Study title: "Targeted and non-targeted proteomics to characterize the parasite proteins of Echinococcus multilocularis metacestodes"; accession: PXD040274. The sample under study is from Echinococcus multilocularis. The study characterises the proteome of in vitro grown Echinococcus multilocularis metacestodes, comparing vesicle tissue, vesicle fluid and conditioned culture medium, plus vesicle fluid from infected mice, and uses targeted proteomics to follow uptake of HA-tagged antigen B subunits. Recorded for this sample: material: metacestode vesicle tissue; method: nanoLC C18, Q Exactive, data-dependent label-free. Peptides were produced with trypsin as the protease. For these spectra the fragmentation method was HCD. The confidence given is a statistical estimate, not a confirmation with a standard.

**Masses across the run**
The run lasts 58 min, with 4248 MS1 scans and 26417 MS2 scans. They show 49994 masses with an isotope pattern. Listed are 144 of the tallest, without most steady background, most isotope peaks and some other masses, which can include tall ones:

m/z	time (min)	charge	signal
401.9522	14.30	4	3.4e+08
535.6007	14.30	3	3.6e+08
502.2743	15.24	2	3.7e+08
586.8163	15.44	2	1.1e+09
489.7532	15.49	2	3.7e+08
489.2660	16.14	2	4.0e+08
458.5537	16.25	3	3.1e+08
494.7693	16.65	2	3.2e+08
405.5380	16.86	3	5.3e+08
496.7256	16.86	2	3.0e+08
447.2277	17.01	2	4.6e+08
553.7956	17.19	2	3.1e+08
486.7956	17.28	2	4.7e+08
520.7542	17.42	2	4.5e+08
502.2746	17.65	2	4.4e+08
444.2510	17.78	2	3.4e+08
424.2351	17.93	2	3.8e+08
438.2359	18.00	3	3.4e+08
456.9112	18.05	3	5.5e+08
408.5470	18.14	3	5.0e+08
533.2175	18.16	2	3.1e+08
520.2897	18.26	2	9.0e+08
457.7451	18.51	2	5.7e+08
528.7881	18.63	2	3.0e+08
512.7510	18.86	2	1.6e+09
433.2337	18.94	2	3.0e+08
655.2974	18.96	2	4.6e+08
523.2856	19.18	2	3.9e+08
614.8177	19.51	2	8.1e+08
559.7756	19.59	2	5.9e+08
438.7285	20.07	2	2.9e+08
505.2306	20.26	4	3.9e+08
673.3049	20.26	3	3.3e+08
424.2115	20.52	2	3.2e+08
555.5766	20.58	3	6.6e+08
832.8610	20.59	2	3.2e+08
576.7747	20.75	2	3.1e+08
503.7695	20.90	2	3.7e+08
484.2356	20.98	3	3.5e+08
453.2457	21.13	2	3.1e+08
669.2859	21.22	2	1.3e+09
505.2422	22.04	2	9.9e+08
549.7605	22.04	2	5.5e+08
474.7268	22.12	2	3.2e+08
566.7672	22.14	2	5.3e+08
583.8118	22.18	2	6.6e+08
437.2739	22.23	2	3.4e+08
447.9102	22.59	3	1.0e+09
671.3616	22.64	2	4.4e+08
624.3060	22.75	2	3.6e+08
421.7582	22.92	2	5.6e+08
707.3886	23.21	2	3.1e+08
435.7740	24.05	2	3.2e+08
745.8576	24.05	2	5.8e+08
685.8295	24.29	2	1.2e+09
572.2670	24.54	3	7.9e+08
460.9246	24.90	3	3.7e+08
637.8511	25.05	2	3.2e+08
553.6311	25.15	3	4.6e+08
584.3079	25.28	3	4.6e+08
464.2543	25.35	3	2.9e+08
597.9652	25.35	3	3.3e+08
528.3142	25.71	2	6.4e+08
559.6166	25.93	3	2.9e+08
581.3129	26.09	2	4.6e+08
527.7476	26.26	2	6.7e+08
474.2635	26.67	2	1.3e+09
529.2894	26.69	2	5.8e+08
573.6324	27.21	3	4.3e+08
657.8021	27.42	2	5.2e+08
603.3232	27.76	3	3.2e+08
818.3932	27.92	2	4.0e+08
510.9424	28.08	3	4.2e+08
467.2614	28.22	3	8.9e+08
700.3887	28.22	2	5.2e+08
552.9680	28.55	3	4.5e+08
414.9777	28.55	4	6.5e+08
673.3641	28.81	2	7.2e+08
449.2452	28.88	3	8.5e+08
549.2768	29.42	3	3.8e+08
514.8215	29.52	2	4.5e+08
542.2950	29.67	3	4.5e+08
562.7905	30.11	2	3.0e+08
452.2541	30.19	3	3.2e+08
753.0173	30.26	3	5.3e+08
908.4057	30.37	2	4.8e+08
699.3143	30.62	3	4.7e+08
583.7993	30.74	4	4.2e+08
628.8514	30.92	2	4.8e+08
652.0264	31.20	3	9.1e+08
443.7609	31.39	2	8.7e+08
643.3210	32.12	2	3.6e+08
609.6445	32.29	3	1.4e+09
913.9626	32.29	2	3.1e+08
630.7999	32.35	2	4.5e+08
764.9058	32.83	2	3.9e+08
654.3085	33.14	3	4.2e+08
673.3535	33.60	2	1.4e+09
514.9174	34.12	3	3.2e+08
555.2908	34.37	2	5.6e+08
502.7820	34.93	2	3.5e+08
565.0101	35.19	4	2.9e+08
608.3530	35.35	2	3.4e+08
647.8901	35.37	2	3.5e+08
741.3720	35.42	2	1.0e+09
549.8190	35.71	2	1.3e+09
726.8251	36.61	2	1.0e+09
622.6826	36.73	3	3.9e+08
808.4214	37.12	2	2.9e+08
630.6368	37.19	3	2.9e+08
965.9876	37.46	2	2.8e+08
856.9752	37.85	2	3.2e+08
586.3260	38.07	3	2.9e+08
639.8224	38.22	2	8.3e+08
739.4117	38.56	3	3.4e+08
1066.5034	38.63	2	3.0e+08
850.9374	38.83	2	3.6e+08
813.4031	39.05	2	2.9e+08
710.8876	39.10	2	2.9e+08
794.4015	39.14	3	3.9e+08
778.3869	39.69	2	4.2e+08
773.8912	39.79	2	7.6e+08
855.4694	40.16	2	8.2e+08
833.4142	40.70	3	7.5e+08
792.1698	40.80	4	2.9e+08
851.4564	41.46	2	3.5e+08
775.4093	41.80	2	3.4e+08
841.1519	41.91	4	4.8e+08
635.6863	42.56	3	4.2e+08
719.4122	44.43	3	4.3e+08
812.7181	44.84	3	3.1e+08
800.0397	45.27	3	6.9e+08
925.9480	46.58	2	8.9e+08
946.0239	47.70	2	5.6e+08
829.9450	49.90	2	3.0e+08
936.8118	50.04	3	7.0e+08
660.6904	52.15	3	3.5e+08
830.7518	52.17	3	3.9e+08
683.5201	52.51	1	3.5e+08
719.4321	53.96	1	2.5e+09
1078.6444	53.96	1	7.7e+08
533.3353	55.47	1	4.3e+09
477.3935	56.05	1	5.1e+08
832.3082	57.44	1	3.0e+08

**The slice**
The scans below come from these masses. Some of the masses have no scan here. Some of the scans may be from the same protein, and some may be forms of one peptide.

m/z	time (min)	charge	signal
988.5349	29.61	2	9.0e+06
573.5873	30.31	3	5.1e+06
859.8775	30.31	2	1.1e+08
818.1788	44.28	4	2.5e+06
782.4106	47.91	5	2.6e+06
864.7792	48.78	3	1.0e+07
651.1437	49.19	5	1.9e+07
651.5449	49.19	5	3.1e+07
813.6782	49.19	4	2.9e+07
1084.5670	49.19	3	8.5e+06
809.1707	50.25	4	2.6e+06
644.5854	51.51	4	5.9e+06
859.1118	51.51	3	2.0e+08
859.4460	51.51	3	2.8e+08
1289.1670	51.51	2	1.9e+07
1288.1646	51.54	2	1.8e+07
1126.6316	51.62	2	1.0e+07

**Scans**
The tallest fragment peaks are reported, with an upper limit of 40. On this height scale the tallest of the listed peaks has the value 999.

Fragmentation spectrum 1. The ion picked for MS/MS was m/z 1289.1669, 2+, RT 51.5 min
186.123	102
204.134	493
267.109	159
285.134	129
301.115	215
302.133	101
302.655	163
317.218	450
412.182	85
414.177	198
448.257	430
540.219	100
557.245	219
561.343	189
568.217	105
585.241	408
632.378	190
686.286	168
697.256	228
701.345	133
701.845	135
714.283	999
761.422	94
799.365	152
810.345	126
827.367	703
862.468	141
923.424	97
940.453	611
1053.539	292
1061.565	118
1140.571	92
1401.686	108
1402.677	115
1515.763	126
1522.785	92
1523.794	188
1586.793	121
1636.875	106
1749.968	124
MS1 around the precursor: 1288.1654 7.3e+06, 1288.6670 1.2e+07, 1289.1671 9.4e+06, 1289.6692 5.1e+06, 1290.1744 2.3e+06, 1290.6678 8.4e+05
Proposed peptides:
* NGEFHEILLSN[Deamidated]FLAQTEALMLGK via the M+1 peak | 55%
* NGEFHEILLSNFLAQTEALMLGK via the M+2 peak | 35%
The 1 Da shift has two readings: isotope or deamidation.
From: Glucose-6-phosphate isomerase (PGI, A7LKP5)
Peak labels under the best match:
186.123	102	y2-H2O
204.134	493	y2
267.109	159	internal HE
285.134	129	internal FH
301.115	215	b3
302.133	101	internal TEA
302.655	163	none
317.218	450	y3
412.182	85	none
414.177	198	internal EFH
448.257	430	y4
540.219	100	none
557.245	219	a5
561.343	189	y5
568.217	105	b5-NH3
585.241	408	b5
632.378	190	y6
686.286	168	a6
697.256	228	b6-NH3
701.345	133	none
701.845	135	b12++
714.283	999	b6
761.422	94	y7
799.365	152	none
810.345	126	b7-NH3
827.367	703	b7
862.468	141	y8
923.424	97	b8-NH3
940.453	611	b8
1053.539	292	b9
1061.565	118	y10
1140.571	92	b10
1401.686	108	none
1402.677	115	b12
1515.763	126	b13
1522.785	92	none
1523.794	188	y14
1586.793	121	b14
1636.875	106	y15
1749.968	124	y16

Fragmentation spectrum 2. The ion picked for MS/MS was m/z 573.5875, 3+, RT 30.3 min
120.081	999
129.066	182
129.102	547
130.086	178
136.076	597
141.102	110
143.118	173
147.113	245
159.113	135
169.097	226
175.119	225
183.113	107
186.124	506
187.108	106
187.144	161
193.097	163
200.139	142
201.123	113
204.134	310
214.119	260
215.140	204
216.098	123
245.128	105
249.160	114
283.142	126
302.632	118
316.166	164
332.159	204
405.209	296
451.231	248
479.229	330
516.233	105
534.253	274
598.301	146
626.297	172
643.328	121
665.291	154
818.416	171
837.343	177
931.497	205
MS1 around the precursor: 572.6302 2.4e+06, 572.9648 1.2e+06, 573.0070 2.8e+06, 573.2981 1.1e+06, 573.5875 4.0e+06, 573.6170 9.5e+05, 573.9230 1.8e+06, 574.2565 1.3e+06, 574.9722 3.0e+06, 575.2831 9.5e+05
Proposed peptides:
* FPAYFQQGDMESNGK | 99%
From: Glucose-6-phosphate isomerase (PGI, A7LKP5)
Peak labels:
120.081	999	immonium F
129.066	182	none
129.102	547	y1-H2O
130.086	178	y1-NH3
136.076	597	immonium Y
141.102	110	internal PA-CO
143.118	173	none
147.113	245	y1
159.113	135	none
169.097	226	internal PA
175.119	225	none
183.113	107	none
186.124	506	y2-H2O
187.108	106	y2-NH3
187.144	161	none
193.097	163	none
200.139	142	none
201.123	113	none
204.134	310	y2
214.119	260	none
215.140	204	none
216.098	123	none
245.128	105	b2
249.160	114	none
283.142	126	none
302.632	118	none
316.166	164	b3
332.159	204	internal PAY
405.209	296	y4
451.231	248	a4
479.229	330	b4
516.233	105	none
534.253	274	y5
598.301	146	a5
626.297	172	b5
643.328	121	none
665.291	154	y6
818.416	171	none
837.343	177	y8
931.497	205	none

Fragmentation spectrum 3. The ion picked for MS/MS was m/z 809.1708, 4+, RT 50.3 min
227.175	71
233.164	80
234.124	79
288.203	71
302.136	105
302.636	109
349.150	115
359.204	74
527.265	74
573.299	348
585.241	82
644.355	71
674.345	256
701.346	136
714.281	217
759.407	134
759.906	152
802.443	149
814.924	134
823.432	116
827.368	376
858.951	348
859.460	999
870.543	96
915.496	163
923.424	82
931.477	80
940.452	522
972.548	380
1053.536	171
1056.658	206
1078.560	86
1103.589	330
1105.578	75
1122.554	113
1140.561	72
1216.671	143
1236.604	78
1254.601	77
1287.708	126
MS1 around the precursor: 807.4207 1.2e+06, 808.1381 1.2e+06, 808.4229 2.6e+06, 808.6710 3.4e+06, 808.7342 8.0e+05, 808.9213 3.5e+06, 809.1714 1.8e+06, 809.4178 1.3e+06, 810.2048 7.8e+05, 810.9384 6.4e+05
Proposed peptides:
* NGEFHEILLSNFLAQTEALMLGKTPETAR via the M+3 peak | 99%
From: Glucose-6-phosphate isomerase (PGI, A7LKP5)
Peak labels:
227.175	71	internal IL
233.164	80	none
234.124	79	none
288.203	71	none
302.136	105	internal TEA
302.636	109	none
349.150	115	internal SNF
359.204	74	none
527.265	74	internal FHEI
573.299	348	y5
585.241	82	b5
644.355	71	y12++
674.345	256	y6
701.346	136	b12++
714.281	217	b6
759.407	134	y14++
759.906	152	y14++ iso1
802.443	149	y7
814.924	134	y15-NH3++
823.432	116	y15++
827.368	376	b7
858.951	348	y16++
859.460	999	y8
870.543	96	none
915.496	163	y17++
923.424	82	b8-NH3
931.477	80	none
940.452	522	b8
972.548	380	y9
1053.536	171	b9
1056.658	206	none
1078.560	86	none
1103.589	330	y10
1105.578	75	none
1122.554	113	b10-H2O
1140.561	72	b10
1216.671	143	y11
1236.604	78	b11-H2O
1254.601	77	b11
1287.708	126	y12

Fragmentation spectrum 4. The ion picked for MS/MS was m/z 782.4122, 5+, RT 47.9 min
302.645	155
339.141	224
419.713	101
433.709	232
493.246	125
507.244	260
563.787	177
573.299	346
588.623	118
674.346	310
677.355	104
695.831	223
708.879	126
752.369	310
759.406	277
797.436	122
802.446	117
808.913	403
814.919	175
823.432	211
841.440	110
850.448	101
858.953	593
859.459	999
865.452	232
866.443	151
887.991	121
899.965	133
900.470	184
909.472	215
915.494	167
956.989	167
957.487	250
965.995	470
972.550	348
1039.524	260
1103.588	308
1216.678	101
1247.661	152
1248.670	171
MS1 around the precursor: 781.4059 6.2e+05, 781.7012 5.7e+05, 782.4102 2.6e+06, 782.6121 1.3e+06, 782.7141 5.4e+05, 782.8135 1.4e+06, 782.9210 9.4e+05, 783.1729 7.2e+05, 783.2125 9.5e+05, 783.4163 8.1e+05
Proposed peptides:
* SHNPIKNGEFHEILLSNFLAQTEALMLGKTPETAR via the M+1 peak | 99%
From: Glucose-6-phosphate isomerase (PGI, A7LKP5)
Peak labels:
302.645	155	none
339.141	224	b3
419.713	101	none
433.709	232	none
493.246	125	none
507.244	260	none
563.787	177	none
573.299	346	y5
588.623	118	none
674.346	310	y6
677.355	104	none
695.831	223	b12++
708.879	126	y13++
752.369	310	b13++
759.406	277	y14++
797.436	122	none
802.446	117	y7
808.913	403	b14++
814.919	175	y15-NH3++
823.432	211	y15++
841.440	110	none
850.448	101	none
858.953	593	y16++
859.459	999	y8
865.452	232	b15++
866.443	151	none
887.991	121	none
899.965	133	b16-H2O++
900.470	184	b16-H2O++ iso1
909.472	215	none
915.494	167	y17++
956.989	167	b17-H2O++
957.487	250	b17-NH3++
965.995	470	b17++
972.550	348	y9
1039.524	260	b18++
1103.588	308	y10
1216.678	101	y11
1247.661	152	none
1248.670	171	none

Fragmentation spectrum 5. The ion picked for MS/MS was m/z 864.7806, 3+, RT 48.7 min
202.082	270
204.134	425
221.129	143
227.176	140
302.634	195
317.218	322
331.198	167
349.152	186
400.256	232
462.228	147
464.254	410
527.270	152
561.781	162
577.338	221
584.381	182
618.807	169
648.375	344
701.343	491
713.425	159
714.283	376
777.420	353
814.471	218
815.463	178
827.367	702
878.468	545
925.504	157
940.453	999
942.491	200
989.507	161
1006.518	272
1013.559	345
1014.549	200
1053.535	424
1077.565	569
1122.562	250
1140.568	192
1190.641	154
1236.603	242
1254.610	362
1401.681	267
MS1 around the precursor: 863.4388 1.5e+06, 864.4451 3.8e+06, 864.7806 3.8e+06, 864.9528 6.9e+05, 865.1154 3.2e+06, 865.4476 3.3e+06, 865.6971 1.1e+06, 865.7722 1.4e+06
Proposed peptides:
* NGEFHEILLSNFLAQTEALM[Oxidation]LGK via the M+1 peak | 99%
From: Glucose-6-phosphate isomerase (PGI, A7LKP5)
Peak labels:
202.082	270	internal SN
204.134	425	y2
221.129	143	none
227.176	140	internal IL
302.634	195	none
317.218	322	y3
331.198	167	none
349.152	186	internal SNF
400.256	232	y4-CH4SO
462.228	147	none
464.254	410	y4
527.270	152	b9++
561.781	162	b10-H2O++
577.338	221	y5
584.381	182	none
618.807	169	b11-H2O++
648.375	344	y6
701.343	491	b12++
713.425	159	none
714.283	376	b6
777.420	353	y7
814.471	218	y8-CH4SO
815.463	178	none
827.367	702	b7
878.468	545	y8
925.504	157	none
940.453	999	b8
942.491	200	none
989.507	161	none
1006.518	272	y9
1013.559	345	y10-CH4SO
1014.549	200	none
1053.535	424	b9
1077.565	569	y10
1122.562	250	b10-H2O
1140.568	192	b10
1190.641	154	y11
1236.603	242	b11-H2O
1254.610	362	b11
1401.681	267	b12

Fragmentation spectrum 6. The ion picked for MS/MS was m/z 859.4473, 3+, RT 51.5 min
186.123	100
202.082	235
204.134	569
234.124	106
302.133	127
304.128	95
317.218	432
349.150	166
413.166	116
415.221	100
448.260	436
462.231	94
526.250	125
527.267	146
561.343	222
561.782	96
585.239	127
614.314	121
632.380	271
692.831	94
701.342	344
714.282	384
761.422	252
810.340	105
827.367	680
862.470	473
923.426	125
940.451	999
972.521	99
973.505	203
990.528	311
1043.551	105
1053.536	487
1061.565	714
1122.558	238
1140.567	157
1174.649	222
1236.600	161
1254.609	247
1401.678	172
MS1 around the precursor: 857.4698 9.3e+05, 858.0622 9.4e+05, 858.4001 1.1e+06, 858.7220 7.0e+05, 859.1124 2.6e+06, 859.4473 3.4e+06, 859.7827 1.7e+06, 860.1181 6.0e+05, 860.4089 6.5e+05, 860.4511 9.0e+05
Proposed peptides:
* NGEFHEILLSNFLAQTEALMLGK via the M+1 peak | 99%
From: Glucose-6-phosphate isomerase (PGI, A7LKP5)
Peak labels:
186.123	100	y2-H2O
202.082	235	internal SN
204.134	569	y2
234.124	106	none
302.133	127	internal TEA
304.128	95	none
317.218	432	y3
349.150	166	internal SNF
413.166	116	none
415.221	100	internal TEAL
448.260	436	y4
462.231	94	internal LSNF
526.250	125	none
527.267	146	b9++
561.343	222	y5
561.782	96	b10-H2O++
585.239	127	b5
614.314	121	none
632.380	271	y6
692.831	94	b12-NH3++
701.342	344	b12++
714.282	384	b6
761.422	252	y7
810.340	105	b7-NH3
827.367	680	b7
862.470	473	y8
923.426	125	b8-NH3
940.451	999	b8
972.521	99	y9-H2O
973.505	203	y9-NH3
990.528	311	y9
1043.551	105	y10-H2O
1053.536	487	b9
1061.565	714	y10
1122.558	238	b10-H2O
1140.567	157	b10
1174.649	222	y11
1236.600	161	b11-H2O
1254.609	247	b11
1401.678	172	b12

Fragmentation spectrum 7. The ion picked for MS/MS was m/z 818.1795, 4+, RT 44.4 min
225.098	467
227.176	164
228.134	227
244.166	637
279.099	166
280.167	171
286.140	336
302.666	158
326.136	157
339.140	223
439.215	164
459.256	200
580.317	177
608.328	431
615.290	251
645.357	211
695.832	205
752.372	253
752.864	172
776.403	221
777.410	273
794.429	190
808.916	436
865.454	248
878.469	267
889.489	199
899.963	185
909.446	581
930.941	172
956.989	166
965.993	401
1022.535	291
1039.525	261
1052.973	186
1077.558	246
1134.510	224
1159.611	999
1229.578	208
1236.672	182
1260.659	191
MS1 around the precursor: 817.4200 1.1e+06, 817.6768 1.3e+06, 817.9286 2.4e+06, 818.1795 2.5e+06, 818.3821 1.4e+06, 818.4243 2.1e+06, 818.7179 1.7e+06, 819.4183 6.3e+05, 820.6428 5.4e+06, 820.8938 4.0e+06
Proposed peptides:
* SHNPIKNGEFHEILLSNFLAQTEALM[Oxidation]LGK via the M+2 peak | 90%
From: Glucose-6-phosphate isomerase (PGI, A7LKP5)
Peak labels:
225.098	467	b2
227.176	164	none
228.134	227	none
244.166	637	none
279.099	166	none
280.167	171	none
286.140	336	none
302.666	158	none
326.136	157	none
339.140	223	b3
439.215	164	none
459.256	200	none
580.317	177	none
608.328	431	none
615.290	251	none
645.357	211	none
695.832	205	b12++
752.372	253	b13++
752.864	172	none
776.403	221	none
777.410	273	y7
794.429	190	none
808.916	436	b14++
865.454	248	b15++
878.469	267	y8
889.489	199	none
899.963	185	b16-H2O++
909.446	581	none
930.941	172	none
956.989	166	b17-H2O++
965.993	401	b17++
1022.535	291	none
1039.525	261	b18++
1052.973	186	none
1077.558	246	y10
1134.510	224	none
1159.611	999	none
1229.578	208	none
1236.672	182	none
1260.659	191	none

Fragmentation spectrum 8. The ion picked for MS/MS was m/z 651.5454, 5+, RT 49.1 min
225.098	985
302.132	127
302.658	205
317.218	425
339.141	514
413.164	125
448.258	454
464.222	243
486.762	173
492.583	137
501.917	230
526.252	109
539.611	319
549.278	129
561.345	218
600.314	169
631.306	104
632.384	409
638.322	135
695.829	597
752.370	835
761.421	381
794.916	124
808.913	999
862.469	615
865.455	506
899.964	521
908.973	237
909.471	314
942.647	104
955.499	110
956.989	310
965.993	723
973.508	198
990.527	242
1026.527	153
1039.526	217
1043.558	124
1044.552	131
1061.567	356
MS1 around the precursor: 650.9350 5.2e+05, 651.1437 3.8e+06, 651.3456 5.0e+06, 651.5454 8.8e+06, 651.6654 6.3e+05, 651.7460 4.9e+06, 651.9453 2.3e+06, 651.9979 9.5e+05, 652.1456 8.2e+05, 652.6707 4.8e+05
Proposed peptides:
* SHNPIKNGEFHEILLSNFLAQTEALMLGK via the M+2 peak | 99%
From: Glucose-6-phosphate isomerase (PGI, A7LKP5)
Peak labels:
225.098	985	b2
302.132	127	internal TEA
302.658	205	none
317.218	425	y3
339.141	514	b3
413.164	125	none
448.258	454	y4
464.222	243	b12+++
486.762	173	y9-H2O++
492.583	137	none
501.917	230	b13+++
526.252	109	none
539.611	319	b14+++
549.278	129	b5
561.345	218	y5
600.314	169	none
631.306	104	b11++
632.384	409	y6
638.322	135	none
695.829	597	b12++
752.370	835	b13++
761.421	381	y7
794.916	124	none
808.913	999	b14++
862.469	615	y8
865.455	506	b15++
899.964	521	b16-H2O++
908.973	237	b16++
909.471	314	b16++ iso1
942.647	104	none
955.499	110	none
956.989	310	b17-H2O++
965.993	723	b17++
973.508	198	y9-NH3
990.527	242	y9
1026.527	153	none
1039.526	217	b18++
1043.558	124	y10-H2O
1044.552	131	none
1061.567	356	y10

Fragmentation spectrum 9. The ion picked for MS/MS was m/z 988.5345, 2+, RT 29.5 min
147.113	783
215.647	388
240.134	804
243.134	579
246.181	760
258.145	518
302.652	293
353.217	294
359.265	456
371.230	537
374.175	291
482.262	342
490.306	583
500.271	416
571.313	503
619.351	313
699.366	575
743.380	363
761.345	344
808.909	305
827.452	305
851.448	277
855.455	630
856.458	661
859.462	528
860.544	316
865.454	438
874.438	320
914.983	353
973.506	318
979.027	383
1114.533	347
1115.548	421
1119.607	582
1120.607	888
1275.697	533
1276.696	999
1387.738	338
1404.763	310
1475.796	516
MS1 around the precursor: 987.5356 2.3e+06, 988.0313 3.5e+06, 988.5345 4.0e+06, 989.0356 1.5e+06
Proposed peptides:
* KELEAQGVSGDKLEMLVK via the M+2 peak | 99%
From: Glucose-6-phosphate isomerase (PGI, A7LKP5)
Peak labels:
147.113	783	y1
215.647	388	none
240.134	804	b2-H2O
243.134	579	internal EL
246.181	760	y2
258.145	518	b2
302.652	293	none
353.217	294	b3-H2O
359.265	456	y3
371.230	537	b3
374.175	291	internal LEM
482.262	342	b4-H2O
490.306	583	y4
500.271	416	b4
571.313	503	b5
619.351	313	y5
699.366	575	b6
743.380	363	none
761.345	344	none
808.909	305	none
827.452	305	none
851.448	277	none
855.455	630	b8
856.458	661	b8 iso1
859.462	528	none
860.544	316	none
865.454	438	none
874.438	320	none
914.983	353	none
973.506	318	none
979.027	383	parent-NH3++
1114.533	347	b11
1115.548	421	none
1119.607	582	y10
1120.607	888	y10 iso1
1275.697	533	y12
1276.696	999	y12 iso1
1387.738	338	none
1404.763	310	none
1475.796	516	none

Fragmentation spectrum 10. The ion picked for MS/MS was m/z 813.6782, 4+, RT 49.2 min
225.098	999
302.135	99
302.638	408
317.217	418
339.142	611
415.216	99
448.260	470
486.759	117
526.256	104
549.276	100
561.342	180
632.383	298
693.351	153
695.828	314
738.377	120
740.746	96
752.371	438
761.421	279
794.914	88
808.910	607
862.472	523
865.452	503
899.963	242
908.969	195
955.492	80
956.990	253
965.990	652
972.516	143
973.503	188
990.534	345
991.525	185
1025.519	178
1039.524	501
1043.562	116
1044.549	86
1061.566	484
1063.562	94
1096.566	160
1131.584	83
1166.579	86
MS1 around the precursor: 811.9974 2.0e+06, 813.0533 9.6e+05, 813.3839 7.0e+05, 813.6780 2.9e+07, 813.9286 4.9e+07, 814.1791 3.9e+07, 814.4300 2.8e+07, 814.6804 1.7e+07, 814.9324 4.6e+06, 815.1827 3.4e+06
Proposed peptides:
* SHNPIKNGEFHEILLSNFLAQTEALMLGK | 99%
From: Glucose-6-phosphate isomerase (PGI, A7LKP5)
Peak labels:
225.098	999	b2
302.135	99	internal TEA
302.638	408	none
317.217	418	y3
339.142	611	b3
415.216	99	internal TEAL
448.260	470	y4
486.759	117	y9-H2O++
526.256	104	none
549.276	100	b5
561.342	180	y5
632.383	298	y6
693.351	153	b18+++
695.828	314	b12++
738.377	120	none
740.746	96	none
752.371	438	b13++
761.421	279	y7
794.914	88	none
808.910	607	b14++
862.472	523	y8
865.452	503	b15++
899.963	242	b16-H2O++
908.969	195	b16++
955.492	80	none
956.990	253	b17-H2O++
965.990	652	b17++
972.516	143	y9-H2O
973.503	188	y9-NH3
990.534	345	y9
991.525	185	none
1025.519	178	none
1039.524	501	b18++
1043.562	116	y10-H2O
1044.549	86	y10-NH3
1061.566	484	y10
1063.562	94	none
1096.566	160	none
1131.584	83	b20++
1166.579	86	none

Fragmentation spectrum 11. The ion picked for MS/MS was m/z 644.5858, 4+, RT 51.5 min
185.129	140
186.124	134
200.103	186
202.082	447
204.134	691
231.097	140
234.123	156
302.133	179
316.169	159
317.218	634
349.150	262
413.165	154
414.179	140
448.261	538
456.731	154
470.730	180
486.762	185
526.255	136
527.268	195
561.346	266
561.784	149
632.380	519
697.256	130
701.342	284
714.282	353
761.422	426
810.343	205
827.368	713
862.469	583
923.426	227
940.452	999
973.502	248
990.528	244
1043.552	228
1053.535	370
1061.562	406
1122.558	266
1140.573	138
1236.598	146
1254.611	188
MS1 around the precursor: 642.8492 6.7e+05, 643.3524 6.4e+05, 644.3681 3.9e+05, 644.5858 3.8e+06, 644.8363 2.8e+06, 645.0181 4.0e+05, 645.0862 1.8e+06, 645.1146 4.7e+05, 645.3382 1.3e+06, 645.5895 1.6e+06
Against scan 10, this peptide measures about 676.37 Da lighter. The peaks in common include that scan's y3, y4, y5, y6, y7, y8, y9 and y10. Moved by the same mass, divided by the ion's charge: scan 10's b14++ to 470.730 (b8++ here), b15++ to 527.268 (b9++ here), b18++ to 701.342 (b12++ here).
Proposed peptides:
* NGEFHEILLSNFLAQTEALMLGK | 99%
From: Glucose-6-phosphate isomerase (PGI, A7LKP5)
Peak labels:
185.129	140	internal LA
186.124	134	y2-H2O
200.103	186	internal AQ
202.082	447	internal SN
204.134	691	y2
231.097	140	internal TE
234.123	156	none
302.133	179	internal TEA
316.169	159	internal ALM
317.218	634	y3
349.150	262	internal SNF
413.165	154	none
414.179	140	internal EFH
448.261	538	y4
456.731	154	none
470.730	180	b8++
486.762	185	y9-H2O++
526.255	136	none
527.268	195	b9++
561.346	266	y5
561.784	149	b10-H2O++
632.380	519	y6
697.256	130	b6-NH3
701.342	284	b12++
714.282	353	b6
761.422	426	y7
810.343	205	b7-NH3
827.368	713	b7
862.469	583	y8
923.426	227	b8-NH3
940.452	999	b8
973.502	248	y9-NH3
990.528	244	y9
1043.552	228	y10-H2O
1053.535	370	b9
1061.562	406	y10
1122.558	266	b10-H2O
1140.573	138	b10
1236.598	146	b11-H2O
1254.611	188	b11

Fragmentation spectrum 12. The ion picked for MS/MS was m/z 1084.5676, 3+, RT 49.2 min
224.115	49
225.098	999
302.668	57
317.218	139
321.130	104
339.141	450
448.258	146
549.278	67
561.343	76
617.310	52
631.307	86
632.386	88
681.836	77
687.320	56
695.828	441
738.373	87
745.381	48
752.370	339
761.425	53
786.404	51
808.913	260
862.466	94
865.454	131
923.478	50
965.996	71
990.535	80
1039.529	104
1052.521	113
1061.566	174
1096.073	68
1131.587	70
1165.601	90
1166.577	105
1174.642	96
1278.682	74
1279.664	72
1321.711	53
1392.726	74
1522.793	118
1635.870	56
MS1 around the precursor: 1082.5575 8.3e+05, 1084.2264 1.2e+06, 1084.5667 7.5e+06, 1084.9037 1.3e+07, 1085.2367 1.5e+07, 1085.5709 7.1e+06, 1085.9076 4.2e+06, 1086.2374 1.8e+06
Same neutral mass as scan 10, at another charge and at about the same time. Recurring here: scan 10's y3, y4, y5, y6, y7, y8, y9 and y10.
Proposed peptides:
* SHNPIKNGEFHEILLSNFLAQTEALMLGK | 99%
From: Glucose-6-phosphate isomerase (PGI, A7LKP5)
Peak labels:
224.115	49	none
225.098	999	b2
302.668	57	none
317.218	139	y3
321.130	104	b3-H2O
339.141	450	b3
448.258	146	y4
549.278	67	b5
561.343	76	y5
617.310	52	none
631.307	86	b11++
632.386	88	y6
681.836	77	none
687.320	56	b12-NH3++
695.828	441	b12++
738.373	87	none
745.381	48	none
752.370	339	b13++
761.425	53	y7
786.404	51	none
808.913	260	b14++
862.466	94	y8
865.454	131	b15++
923.478	50	none
965.996	71	b17++
990.535	80	y9
1039.529	104	b18++
1052.521	113	none
1061.566	174	y10
1096.073	68	b19++
1131.587	70	b20++
1165.601	90	none
1166.577	105	none
1174.642	96	y11
1278.682	74	none
1279.664	72	none
1321.711	53	y12
1392.726	74	none
1522.793	118	y14
1635.870	56	y15

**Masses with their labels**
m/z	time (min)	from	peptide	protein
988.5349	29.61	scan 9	KELEAQGVSGDKLEMLVK via the M+2 peak	PGI
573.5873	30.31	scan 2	FPAYFQQGDMESNGK	PGI
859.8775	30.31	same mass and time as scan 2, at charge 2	FPAYFQQGDMESNGK	PGI
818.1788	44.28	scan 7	SHNPIKNGEFHEILLSNFLAQTEALM[Oxidation]LGK via the M+2 peak	PGI
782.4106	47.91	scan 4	SHNPIKNGEFHEILLSNFLAQTEALMLGKTPETAR via the M+1 peak	PGI
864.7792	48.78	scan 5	NGEFHEILLSNFLAQTEALM[Oxidation]LGK via the M+1 peak	PGI
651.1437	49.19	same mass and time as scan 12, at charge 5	SHNPIKNGEFHEILLSNFLAQTEALMLGK	PGI
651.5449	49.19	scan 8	SHNPIKNGEFHEILLSNFLAQTEALMLGK via the M+2 peak	PGI
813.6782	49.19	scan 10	SHNPIKNGEFHEILLSNFLAQTEALMLGK	PGI
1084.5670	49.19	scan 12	SHNPIKNGEFHEILLSNFLAQTEALMLGK	PGI
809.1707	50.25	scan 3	NGEFHEILLSNFLAQTEALMLGKTPETAR via the M+3 peak	PGI
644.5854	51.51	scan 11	NGEFHEILLSNFLAQTEALMLGK	PGI
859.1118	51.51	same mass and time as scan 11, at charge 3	NGEFHEILLSNFLAQTEALMLGK	PGI
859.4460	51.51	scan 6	NGEFHEILLSNFLAQTEALMLGK via the M+1 peak	PGI
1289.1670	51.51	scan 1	NGEFHEILLSN[Deamidated]FLAQTEALMLGK via the M+1 peak (uncertain)	PGI
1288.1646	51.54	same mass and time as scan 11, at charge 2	NGEFHEILLSNFLAQTEALMLGK	PGI
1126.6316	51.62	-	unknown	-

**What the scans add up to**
- Scans 1, 2, 3, 4, 5, 6, 7, 8, 9, 10, 11 and 12: 6 peptides of Glucose-6-phosphate isomerase (PGI, A7LKP5). These scans cover residues 339-353 and 403-455 of its 547 residues.